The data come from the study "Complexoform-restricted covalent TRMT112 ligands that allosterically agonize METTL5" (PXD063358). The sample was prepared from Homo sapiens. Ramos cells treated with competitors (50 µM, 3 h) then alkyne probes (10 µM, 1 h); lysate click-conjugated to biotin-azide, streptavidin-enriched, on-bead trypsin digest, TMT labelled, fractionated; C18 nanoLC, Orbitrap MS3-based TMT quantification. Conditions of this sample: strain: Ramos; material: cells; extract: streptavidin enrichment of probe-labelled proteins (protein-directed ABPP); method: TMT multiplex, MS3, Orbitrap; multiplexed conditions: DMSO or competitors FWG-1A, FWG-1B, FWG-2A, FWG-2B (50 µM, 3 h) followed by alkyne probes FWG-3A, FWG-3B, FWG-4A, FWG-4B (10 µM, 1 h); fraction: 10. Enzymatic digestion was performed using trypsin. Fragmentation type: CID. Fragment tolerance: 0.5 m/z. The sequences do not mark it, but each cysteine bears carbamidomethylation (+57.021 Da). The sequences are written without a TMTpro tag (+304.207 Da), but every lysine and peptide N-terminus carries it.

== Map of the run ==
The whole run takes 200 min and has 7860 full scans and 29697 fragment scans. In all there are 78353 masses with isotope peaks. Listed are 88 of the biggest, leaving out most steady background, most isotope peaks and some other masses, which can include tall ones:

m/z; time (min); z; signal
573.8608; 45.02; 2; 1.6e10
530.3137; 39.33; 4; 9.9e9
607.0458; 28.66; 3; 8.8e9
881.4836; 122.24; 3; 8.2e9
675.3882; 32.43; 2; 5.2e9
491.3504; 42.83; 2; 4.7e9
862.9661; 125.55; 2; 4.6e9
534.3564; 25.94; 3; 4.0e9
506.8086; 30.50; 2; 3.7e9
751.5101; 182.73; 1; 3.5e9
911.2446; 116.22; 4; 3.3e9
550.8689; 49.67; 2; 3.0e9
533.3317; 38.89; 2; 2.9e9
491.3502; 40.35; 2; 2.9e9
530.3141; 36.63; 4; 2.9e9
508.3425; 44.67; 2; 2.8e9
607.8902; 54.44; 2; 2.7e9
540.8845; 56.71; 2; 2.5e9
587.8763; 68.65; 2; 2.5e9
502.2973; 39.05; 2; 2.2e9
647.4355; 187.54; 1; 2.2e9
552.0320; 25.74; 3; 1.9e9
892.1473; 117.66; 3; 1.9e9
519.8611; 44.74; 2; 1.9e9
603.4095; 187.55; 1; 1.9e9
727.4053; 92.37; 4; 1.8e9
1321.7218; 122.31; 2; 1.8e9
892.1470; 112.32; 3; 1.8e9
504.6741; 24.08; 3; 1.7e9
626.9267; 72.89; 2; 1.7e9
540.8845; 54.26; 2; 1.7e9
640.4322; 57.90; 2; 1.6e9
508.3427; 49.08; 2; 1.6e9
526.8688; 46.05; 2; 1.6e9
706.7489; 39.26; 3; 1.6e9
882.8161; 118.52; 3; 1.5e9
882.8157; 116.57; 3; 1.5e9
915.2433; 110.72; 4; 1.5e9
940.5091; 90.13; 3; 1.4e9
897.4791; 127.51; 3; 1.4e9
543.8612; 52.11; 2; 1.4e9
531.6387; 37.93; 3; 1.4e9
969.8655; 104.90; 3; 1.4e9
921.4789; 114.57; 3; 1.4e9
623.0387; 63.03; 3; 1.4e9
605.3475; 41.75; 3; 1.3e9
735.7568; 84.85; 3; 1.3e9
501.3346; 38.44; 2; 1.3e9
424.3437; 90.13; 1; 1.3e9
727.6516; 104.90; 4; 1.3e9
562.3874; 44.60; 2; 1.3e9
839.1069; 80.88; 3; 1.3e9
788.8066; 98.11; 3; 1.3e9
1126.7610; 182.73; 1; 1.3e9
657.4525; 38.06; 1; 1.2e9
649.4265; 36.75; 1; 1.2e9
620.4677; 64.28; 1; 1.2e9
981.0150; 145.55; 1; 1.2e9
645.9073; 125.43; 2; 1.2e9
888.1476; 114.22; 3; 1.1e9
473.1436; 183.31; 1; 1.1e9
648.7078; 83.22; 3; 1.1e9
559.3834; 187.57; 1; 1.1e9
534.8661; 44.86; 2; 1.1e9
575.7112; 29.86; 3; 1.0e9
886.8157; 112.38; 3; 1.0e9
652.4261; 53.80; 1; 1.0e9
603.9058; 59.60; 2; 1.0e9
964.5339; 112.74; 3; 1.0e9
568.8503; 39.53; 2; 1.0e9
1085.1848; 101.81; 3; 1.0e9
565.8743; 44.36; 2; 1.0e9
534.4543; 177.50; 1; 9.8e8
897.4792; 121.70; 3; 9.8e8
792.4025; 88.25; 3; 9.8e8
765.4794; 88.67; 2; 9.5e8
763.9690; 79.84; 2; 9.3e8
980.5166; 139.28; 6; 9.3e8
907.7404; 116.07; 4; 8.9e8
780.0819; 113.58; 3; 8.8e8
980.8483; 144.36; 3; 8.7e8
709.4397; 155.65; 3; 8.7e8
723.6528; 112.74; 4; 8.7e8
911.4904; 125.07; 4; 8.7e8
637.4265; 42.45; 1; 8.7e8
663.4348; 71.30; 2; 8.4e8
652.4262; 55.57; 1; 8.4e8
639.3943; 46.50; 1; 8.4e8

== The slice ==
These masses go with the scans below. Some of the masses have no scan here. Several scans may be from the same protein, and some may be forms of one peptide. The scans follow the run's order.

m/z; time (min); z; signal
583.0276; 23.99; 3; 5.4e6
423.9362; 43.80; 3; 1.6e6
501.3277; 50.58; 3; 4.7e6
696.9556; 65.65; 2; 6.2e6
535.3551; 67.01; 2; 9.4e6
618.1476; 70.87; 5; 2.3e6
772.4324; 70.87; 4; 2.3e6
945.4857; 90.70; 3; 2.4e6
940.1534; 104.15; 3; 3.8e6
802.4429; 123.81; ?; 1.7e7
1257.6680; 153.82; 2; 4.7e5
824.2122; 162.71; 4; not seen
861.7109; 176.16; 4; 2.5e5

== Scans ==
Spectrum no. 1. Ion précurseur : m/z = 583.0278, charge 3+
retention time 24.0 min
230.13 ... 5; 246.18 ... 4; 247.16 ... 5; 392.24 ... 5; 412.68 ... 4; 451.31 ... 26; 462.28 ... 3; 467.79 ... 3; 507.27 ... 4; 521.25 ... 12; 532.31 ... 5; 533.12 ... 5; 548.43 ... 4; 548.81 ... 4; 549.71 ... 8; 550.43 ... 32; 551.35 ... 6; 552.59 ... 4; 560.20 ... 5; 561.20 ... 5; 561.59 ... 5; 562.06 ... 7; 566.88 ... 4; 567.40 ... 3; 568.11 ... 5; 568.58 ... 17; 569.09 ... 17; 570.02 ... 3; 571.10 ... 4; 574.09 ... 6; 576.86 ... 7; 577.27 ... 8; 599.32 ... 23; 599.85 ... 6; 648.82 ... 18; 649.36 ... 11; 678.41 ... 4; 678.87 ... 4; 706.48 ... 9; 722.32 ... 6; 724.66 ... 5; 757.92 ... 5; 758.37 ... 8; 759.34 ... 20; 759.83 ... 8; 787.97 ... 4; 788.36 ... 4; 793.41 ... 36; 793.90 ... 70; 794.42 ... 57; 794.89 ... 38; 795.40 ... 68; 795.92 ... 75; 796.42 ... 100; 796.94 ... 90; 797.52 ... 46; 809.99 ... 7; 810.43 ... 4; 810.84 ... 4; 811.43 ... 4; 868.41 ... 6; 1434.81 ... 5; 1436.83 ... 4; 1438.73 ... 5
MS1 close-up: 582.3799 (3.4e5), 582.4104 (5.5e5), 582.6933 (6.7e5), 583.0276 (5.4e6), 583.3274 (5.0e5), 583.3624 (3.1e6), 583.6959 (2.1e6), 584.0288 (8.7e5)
Best candidate: SKGCGVVK, probability 99%
Annotated peaks: 796.42 -> a(2), 550.43 -> y(2), 451.31 -> y(1), 599.32 -> b(6)^2, 648.82 -> b(7)^2, 521.25 -> b(4)^2, 649.36 -> y(3), 706.48 -> y(4), 549.71 -> b(5)^2, 577.27 -> p-H2O^3, 551.35 -> y(2) 13C, 532.31 -> y(2)-H2O, 392.24 -> b(1), 678.41 -> y(7)^2, 462.28 -> y(6)^2

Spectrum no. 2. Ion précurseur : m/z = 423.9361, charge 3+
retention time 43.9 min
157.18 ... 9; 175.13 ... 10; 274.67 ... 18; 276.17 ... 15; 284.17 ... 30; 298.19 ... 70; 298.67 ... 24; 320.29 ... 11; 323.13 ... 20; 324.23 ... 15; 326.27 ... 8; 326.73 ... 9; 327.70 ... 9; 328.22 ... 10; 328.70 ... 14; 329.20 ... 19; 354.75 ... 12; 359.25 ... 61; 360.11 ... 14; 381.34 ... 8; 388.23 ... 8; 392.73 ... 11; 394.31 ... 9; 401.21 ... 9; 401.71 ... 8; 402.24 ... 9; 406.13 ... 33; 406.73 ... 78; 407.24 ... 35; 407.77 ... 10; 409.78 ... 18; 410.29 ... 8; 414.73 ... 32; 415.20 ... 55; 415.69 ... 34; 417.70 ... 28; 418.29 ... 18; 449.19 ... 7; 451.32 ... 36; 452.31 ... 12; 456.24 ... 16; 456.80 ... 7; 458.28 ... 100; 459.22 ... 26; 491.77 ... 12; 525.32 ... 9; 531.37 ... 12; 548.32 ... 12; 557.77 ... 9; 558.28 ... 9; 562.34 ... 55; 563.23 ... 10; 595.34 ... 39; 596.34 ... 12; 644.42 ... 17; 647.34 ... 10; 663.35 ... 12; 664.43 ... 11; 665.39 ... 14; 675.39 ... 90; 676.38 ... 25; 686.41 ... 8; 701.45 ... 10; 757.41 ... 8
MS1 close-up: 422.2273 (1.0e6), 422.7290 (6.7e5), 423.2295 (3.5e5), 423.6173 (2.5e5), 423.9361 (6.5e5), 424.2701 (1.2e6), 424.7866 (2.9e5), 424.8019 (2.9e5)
Best candidate: SGLLHVAIR, probability 99%
Annotated peaks: 458.28 -> y(4), 675.39 -> b(4), 406.73 -> b(5)^2, 298.19 -> y(5)^2, 359.25 -> y(3), 562.34 -> b(3), 595.34 -> y(5), 459.22 -> y(4) 13C, 676.38 -> b(4) 13C, 456.24 -> b(6)^2, 360.11 -> y(3) 13C, 491.77 -> b(7)^2, 596.34 -> y(5) 13C, 354.75 -> y(6)^2, 548.32 -> b(8)^2, 175.13 -> y(1), 563.23 -> b(3) 13C, 449.19 -> b(2)

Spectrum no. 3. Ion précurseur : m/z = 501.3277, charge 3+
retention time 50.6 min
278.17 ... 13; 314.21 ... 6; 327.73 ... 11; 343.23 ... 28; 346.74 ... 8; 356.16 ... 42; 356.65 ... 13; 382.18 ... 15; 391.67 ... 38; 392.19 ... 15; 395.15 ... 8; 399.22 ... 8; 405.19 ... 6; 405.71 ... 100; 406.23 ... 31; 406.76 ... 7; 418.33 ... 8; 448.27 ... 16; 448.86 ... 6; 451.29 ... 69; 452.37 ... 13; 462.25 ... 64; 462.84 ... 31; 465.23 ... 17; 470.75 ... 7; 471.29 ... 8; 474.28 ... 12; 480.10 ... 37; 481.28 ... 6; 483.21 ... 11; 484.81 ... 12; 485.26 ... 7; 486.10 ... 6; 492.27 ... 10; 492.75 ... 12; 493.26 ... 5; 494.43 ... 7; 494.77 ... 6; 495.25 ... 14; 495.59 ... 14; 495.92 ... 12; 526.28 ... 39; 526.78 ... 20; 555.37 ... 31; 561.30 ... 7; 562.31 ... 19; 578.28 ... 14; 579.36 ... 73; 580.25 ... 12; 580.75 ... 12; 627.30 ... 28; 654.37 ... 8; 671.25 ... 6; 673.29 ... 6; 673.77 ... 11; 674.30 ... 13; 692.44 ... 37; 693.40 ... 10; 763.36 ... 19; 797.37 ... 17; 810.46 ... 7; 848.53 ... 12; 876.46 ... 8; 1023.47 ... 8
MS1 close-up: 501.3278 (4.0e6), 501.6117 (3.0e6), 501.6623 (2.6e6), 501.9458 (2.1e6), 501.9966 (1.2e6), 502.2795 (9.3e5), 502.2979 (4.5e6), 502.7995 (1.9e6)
Best candidate: LHVGVLQK, probability 99%
Annotated peaks: 405.71 -> b(5)^2, 579.36 -> y(2), 451.29 -> y(1), 462.25 -> b(6)^2, 356.16 -> b(4)^2, 526.28 -> b(7)^2, 692.44 -> y(3), 555.37 -> b(2), 562.31 -> y(2)-NH3, 495.59 -> p-H2O^3, 278.17 -> b(2)^2, 452.37 -> y(1) 13C, 580.25 -> y(2) 13C, 848.53 -> y(5), 474.28 -> y(6)^2, 327.73 -> b(3)^2, 693.40 -> y(3) 13C, 654.37 -> b(3), 346.74 -> y(3)^2, 418.33 -> b(1), 810.46 -> b(5), 561.30 -> y(2)-H2O

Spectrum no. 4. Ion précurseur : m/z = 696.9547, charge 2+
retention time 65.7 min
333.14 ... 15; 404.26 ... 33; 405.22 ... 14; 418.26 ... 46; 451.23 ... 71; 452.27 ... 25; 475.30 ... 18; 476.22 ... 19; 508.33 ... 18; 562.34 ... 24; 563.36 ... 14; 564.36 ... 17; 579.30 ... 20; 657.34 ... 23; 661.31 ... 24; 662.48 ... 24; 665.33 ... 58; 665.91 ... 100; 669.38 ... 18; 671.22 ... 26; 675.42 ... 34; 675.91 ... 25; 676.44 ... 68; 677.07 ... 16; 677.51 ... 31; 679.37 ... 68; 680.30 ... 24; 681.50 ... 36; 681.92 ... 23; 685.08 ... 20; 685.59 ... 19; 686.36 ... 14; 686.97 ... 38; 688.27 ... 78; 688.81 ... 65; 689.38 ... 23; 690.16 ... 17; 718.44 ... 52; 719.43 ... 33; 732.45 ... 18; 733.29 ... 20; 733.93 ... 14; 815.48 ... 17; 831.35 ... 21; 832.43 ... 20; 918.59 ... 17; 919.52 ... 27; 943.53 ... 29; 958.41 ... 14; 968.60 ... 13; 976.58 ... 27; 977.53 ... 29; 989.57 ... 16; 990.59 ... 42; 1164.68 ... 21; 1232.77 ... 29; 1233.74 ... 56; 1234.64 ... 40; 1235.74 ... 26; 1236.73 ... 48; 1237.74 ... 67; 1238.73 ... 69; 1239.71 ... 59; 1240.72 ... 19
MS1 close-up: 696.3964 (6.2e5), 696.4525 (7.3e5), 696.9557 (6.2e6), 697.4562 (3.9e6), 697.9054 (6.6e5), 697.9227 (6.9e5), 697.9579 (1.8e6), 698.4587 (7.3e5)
Best candidate: VASLGPIK, probability 99%
Annotated peaks: 688.27 -> p-H2O^2, 451.23 -> y(1), 688.81 -> p-NH3^2, 718.44 -> y(4), 675.42 -> b(4), 404.26 -> b(1), 452.27 -> y(1) 13C, 661.31 -> y(3), 562.34 -> b(3), 657.34 -> b(4)-H2O, 831.35 -> y(5), 732.45 -> b(5), 475.30 -> b(2), 918.59 -> y(6), 564.36 -> y(2), 989.57 -> y(7)

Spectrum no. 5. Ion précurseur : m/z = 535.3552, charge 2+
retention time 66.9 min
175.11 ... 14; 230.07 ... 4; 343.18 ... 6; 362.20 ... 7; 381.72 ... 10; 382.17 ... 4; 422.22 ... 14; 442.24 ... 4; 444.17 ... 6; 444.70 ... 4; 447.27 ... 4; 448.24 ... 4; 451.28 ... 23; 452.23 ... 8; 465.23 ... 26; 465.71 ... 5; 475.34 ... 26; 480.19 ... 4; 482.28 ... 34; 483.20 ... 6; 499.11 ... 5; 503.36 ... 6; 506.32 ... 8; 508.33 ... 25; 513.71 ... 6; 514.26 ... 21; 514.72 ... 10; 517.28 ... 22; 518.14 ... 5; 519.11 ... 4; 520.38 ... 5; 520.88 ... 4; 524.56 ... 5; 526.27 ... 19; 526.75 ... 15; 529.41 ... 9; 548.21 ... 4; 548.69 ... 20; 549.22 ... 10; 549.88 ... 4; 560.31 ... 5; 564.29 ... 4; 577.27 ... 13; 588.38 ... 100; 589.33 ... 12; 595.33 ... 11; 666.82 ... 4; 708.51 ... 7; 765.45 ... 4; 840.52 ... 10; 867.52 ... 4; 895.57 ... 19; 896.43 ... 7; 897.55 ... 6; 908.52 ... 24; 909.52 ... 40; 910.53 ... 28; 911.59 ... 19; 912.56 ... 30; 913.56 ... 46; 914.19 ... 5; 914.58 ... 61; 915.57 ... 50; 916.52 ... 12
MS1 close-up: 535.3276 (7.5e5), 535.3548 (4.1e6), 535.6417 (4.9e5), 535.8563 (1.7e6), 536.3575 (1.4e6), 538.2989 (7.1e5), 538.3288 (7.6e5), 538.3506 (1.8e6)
Best candidate: GLLPPLR, probability 45% or GILPPLR, probability 45%
Mass alone cannot separate the I and L versions.
Annotated peaks for the leading candidate: 588.38 -> b(3), 482.28 -> y(4), 475.34 -> b(2), 465.23 -> y(4)-NH3, 895.57 -> b(6), 526.27 -> p-H2O^2, 175.11 -> y(1), 589.33 -> b(3) 13C, 595.33 -> y(5), 362.20 -> b(1), 896.43 -> b(6) 13C, 708.51 -> y(6), 483.20 -> y(4) 13C, 560.31 -> a(3), 447.27 -> a(2)

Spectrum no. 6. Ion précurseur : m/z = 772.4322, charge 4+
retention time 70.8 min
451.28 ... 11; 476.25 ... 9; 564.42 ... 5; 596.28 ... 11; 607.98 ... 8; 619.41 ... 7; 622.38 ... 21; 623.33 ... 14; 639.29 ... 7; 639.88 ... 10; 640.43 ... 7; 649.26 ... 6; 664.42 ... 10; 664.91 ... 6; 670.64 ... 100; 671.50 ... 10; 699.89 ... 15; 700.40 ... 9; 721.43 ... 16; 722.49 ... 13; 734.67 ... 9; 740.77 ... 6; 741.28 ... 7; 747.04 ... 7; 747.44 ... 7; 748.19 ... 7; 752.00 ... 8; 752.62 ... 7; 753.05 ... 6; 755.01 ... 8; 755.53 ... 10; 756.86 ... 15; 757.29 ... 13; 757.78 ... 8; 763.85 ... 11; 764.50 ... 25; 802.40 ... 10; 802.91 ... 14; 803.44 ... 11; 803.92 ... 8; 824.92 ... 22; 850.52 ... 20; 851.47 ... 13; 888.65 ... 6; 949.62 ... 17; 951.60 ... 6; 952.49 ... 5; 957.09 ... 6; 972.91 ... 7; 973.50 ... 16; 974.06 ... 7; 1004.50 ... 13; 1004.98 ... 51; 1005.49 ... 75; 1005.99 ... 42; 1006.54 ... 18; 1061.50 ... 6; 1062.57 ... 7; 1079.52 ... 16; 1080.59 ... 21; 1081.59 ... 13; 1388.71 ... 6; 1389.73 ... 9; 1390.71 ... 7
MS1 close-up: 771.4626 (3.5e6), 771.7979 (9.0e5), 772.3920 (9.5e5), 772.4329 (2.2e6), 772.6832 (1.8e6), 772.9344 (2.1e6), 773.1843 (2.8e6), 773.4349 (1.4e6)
Best candidate: AFVVETQPCM[+15.9949]PQTPHRPLILK, probability 90%
Annotated peaks: 1004.98 -> y(14)^2, 622.38 -> b(3), 850.52 -> b(5), 721.43 -> b(4), 1079.52 -> b(7), 802.91 -> y(11)^2, 851.47 -> b(5) 13C, 451.28 -> y(1), 476.25 -> b(6)^2, 1062.57 -> b(7)-NH3, 1061.50 -> b(7)-H2O, 951.60 -> b(6), 564.42 -> y(2)

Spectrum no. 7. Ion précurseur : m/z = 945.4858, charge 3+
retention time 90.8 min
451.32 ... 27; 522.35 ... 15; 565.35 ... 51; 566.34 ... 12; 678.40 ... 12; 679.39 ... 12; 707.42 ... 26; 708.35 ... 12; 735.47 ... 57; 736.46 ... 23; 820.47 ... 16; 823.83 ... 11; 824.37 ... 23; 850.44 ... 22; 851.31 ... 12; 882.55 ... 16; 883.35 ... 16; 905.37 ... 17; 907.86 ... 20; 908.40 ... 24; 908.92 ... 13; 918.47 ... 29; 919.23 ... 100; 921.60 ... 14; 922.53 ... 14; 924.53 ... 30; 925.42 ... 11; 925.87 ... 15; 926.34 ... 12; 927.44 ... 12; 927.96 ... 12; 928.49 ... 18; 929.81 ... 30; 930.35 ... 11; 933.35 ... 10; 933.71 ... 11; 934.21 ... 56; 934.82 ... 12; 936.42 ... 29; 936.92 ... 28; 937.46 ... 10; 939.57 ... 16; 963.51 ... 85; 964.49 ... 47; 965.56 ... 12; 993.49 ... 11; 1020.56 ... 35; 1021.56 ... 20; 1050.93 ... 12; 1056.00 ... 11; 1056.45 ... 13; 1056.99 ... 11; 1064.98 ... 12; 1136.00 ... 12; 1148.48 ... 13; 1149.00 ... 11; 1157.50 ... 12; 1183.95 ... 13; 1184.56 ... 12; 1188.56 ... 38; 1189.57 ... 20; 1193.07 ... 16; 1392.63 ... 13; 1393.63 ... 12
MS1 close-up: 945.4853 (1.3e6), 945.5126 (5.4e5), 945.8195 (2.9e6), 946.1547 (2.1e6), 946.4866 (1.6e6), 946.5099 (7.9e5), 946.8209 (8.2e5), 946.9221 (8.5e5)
Best candidate: GIGM[+15.9949]GNIGPAGM[+31.9898]GMEGIGFGINK, probability 50% or GIGM[+15.9949]GNIGPAGMGM[+31.9898]EGIGFGINK, probability 35%
The fragments leave the site open.
Annotated peaks for the leading candidate: 963.51 -> b(7), 735.47 -> y(4), 565.35 -> y(2), 964.49 -> b(7) 13C, 1188.56 -> b(10), 1020.56 -> b(8), 936.42 -> y(16)^2, 451.32 -> y(1), 824.37 -> y(13)^2, 850.44 -> b(6), 1189.57 -> b(10) 13C, 907.86 -> y(15)^2, 1021.56 -> b(8) 13C, 882.55 -> y(5), 939.57 -> y(6), 1193.07 -> b(22)^2, 851.31 -> b(6) 13C, 678.40 -> y(3), 566.34 -> y(2) 13C, 993.49 -> y(17)^2

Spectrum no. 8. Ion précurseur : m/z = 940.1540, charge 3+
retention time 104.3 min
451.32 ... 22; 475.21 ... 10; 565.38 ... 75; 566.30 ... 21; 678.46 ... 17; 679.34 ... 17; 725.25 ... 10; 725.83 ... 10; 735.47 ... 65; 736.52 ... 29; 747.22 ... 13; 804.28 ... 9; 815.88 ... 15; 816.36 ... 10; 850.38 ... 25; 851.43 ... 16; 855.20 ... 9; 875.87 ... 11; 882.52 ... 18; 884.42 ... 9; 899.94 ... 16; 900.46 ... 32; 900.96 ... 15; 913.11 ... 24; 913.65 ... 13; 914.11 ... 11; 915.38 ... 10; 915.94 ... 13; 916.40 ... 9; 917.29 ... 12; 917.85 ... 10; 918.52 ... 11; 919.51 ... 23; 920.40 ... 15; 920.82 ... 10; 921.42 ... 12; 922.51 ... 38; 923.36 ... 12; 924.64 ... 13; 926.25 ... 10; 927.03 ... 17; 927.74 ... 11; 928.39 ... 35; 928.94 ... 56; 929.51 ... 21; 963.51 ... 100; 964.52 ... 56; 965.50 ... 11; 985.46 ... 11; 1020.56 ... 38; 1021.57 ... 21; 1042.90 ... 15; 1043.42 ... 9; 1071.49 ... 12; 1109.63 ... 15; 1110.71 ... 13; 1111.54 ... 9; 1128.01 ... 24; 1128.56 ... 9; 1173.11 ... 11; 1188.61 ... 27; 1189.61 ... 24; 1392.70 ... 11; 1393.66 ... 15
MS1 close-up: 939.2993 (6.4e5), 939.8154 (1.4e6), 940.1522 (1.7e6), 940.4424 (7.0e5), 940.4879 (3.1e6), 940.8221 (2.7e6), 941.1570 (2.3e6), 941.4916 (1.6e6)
Best candidate: GIGM[+15.9949]GNIGPAGM[+15.9949]GMEGIGFGINK, probability 95% or GIGM[+15.9949]GNIGPAGMGM[+15.9949]EGIGFGINK, probability 5%
The fragments leave the site open.
Annotated peaks for the leading candidate: 963.51 -> b(7), 565.38 -> y(2), 735.47 -> y(4), 964.52 -> b(7) 13C, 928.94 -> y(16)^2, 1020.56 -> b(8), 922.51 -> y(6)-NH3, 900.46 -> y(15)^2, 736.52 -> y(4) 13C, 1188.61 -> b(10), 850.38 -> b(6), 1189.61 -> b(10) 13C, 1128.01 -> b(21)^2, 451.32 -> y(1), 1021.57 -> b(8) 13C, 566.30 -> y(2) 13C, 882.52 -> y(5), 679.34 -> b(4), 678.46 -> y(3), 1109.63 -> y(8), 815.88 -> y(13)^2, 923.36 -> y(6)-NH3 13C, 1071.49 -> b(20)^2, 1392.70 -> b(12), 985.46 -> y(17)^2, 725.83 -> b(13)^2

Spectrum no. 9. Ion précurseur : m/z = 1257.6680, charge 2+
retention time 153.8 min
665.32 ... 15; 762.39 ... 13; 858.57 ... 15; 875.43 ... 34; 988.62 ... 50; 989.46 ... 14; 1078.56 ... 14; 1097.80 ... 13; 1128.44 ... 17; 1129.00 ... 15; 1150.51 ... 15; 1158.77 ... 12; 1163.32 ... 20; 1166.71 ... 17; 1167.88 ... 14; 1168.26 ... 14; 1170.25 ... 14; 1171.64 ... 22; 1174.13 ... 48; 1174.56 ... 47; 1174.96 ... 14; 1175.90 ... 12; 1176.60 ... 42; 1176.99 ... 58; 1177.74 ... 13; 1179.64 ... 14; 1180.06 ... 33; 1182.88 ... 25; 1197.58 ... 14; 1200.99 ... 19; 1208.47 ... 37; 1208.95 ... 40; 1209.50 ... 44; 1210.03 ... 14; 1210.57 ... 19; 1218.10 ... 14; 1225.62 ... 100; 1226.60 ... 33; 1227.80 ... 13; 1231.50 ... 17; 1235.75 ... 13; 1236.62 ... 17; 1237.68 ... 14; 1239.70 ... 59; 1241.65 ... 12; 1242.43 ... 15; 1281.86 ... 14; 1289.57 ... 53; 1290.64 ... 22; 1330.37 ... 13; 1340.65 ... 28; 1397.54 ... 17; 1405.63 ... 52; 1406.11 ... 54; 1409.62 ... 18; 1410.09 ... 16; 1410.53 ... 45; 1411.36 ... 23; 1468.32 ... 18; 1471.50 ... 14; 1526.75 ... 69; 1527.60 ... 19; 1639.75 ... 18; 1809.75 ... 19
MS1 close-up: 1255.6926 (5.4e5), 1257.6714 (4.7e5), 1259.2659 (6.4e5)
Best candidate: GQSQGLIWDFGYLTLVEQR, probability 90%
Annotated peaks: 1225.62 -> y(10), 1526.75 -> y(12), 1289.57 -> b(9), 988.62 -> b(7), 1174.56 -> b(8), 875.43 -> b(6), 1226.60 -> y(10) 13C, 1340.65 -> y(11), 1290.64 -> b(9) 13C, 1527.60 -> y(12) 13C, 1639.75 -> y(13) or b(12)-NH3, 858.57 -> y(7), 989.46 -> b(7) 13C, 1078.56 -> y(9), 762.39 -> b(5)

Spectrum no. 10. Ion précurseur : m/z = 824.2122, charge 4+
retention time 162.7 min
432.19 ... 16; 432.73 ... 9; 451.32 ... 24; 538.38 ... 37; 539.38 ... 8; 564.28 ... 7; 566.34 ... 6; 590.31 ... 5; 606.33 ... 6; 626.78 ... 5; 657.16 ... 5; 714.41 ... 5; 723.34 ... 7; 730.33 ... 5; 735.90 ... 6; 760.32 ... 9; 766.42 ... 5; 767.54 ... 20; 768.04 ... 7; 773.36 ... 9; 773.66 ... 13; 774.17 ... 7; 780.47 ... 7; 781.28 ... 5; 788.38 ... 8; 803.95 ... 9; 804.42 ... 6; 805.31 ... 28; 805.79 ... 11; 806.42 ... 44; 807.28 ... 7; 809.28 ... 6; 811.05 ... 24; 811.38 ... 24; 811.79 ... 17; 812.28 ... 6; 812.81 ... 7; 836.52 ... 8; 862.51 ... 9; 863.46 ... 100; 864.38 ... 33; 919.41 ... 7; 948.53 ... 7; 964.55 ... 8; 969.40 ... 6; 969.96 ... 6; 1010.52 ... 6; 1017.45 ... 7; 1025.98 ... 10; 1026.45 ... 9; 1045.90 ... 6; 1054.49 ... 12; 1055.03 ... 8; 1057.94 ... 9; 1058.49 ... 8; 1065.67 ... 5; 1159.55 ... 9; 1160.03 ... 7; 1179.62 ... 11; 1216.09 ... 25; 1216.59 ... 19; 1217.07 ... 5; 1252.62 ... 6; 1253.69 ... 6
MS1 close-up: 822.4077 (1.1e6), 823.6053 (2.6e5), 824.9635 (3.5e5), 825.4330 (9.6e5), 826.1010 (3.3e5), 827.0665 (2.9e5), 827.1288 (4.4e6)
Best candidate: LGTFLQTNPTGNEIM[+15.9949]IGPLLPDISK, probability 90%
Annotated peaks: 863.46 -> y(5), 538.38 -> y(2), 864.38 -> y(5) 13C, 1216.09 -> b(20)^2, 451.32 -> y(1), 432.19 -> y(5)^2, 1054.49 -> b(17)^2, 1179.62 -> b(8), 1025.98 -> b(16)^2, 1057.94 -> y(17)^2, 1159.55 -> b(19)^2, 836.52 -> b(5), 539.38 -> y(2) 13C, 964.55 -> b(6), 723.34 -> b(4), 766.42 -> y(4), 1065.67 -> b(7)

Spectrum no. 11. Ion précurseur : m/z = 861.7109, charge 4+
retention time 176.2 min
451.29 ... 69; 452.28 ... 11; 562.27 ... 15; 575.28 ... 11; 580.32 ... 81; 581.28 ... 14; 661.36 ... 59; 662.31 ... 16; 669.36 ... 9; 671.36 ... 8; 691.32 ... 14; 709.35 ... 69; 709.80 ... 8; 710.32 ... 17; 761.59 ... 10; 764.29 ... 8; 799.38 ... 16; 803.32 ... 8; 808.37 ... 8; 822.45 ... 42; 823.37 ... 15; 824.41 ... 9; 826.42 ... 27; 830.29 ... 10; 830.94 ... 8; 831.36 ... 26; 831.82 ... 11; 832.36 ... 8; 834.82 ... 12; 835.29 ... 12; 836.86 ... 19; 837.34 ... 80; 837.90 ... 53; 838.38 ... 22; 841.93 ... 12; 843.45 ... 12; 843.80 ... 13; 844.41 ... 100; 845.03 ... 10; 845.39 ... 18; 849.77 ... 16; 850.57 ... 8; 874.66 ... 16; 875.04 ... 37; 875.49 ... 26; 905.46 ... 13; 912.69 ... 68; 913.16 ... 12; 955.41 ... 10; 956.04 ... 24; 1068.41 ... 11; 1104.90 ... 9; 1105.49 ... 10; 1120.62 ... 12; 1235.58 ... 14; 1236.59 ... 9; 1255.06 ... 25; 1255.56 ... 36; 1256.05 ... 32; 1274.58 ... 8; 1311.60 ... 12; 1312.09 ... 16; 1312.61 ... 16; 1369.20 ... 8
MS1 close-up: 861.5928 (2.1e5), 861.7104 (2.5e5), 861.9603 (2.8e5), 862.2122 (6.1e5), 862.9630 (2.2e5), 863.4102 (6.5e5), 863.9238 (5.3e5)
Best candidate: DIQPFSQDPTQLAEM[+15.9949]IFNLLLEEK, probability 90%
Annotated peaks: 580.32 -> y(2), 451.29 -> y(1), 709.35 -> y(3), 661.36 -> b(3), 837.90 -> b(12)^2, 822.45 -> y(4), 1255.56 -> b(19)^2, 662.31 -> b(3) 13C, 823.37 -> y(4) 13C, 1235.58 -> b(8), 581.28 -> y(2) 13C, 691.32 -> y(3)-H2O, 905.46 -> b(5), 1311.60 -> b(20)^2, 1120.62 -> b(7), 452.28 -> y(1) 13C, 1236.59 -> b(8) 13C

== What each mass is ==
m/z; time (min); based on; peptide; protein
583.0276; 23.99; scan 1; SKGCGVVK; HNRNPM
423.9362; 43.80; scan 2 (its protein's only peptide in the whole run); SGLLHVAIR; MROH1 (rests on one peptide)
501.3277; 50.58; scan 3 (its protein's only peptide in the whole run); LHVGVLQK; RAD54L (rests on one peptide)
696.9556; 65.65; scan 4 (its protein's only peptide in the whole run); VASLGPIK; NDUFAF7 (rests on one peptide)
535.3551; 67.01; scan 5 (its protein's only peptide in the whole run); GLLPPLR (I or L uncertain); RBM42 (or a close relative) (rests on one peptide)
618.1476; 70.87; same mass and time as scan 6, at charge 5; AFVVETQPCM[+15.9949]PQTPHRPLILK; STAT2
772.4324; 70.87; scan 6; AFVVETQPCM[+15.9949]PQTPHRPLILK; STAT2
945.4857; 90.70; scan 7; GIGM[+15.9949]GNIGPAGM[+31.9898]GMEGIGFGINK (site uncertain); HNRNPM
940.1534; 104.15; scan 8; GIGM[+15.9949]GNIGPAGM[+15.9949]GMEGIGFGINK (site uncertain); HNRNPM
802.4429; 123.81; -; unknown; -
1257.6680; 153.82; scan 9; GQSQGLIWDFGYLTLVEQR; STAT2
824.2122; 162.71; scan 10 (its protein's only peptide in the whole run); LGTFLQTNPTGNEIM[+15.9949]IGPLLPDISK; RBM48 (rests on one peptide)
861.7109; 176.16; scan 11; DIQPFSQDPTQLAEM[+15.9949]IFNLLLEEK; STAT2

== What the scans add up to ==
- Scans 1, 7 and 8: 2 peptides of Heterogeneous nuclear ribonucleoprotein M (HNRNPM, P52272). These scans cover residues 323-345 and 691-698 of its 730 residues.
- Scans 6, 9 and 11: 3 peptides of Signal transducer and activator of transcription 2 (STAT2, P52630). These scans cover residues 93-116, 315-335 and 391-409 of its 851 residues.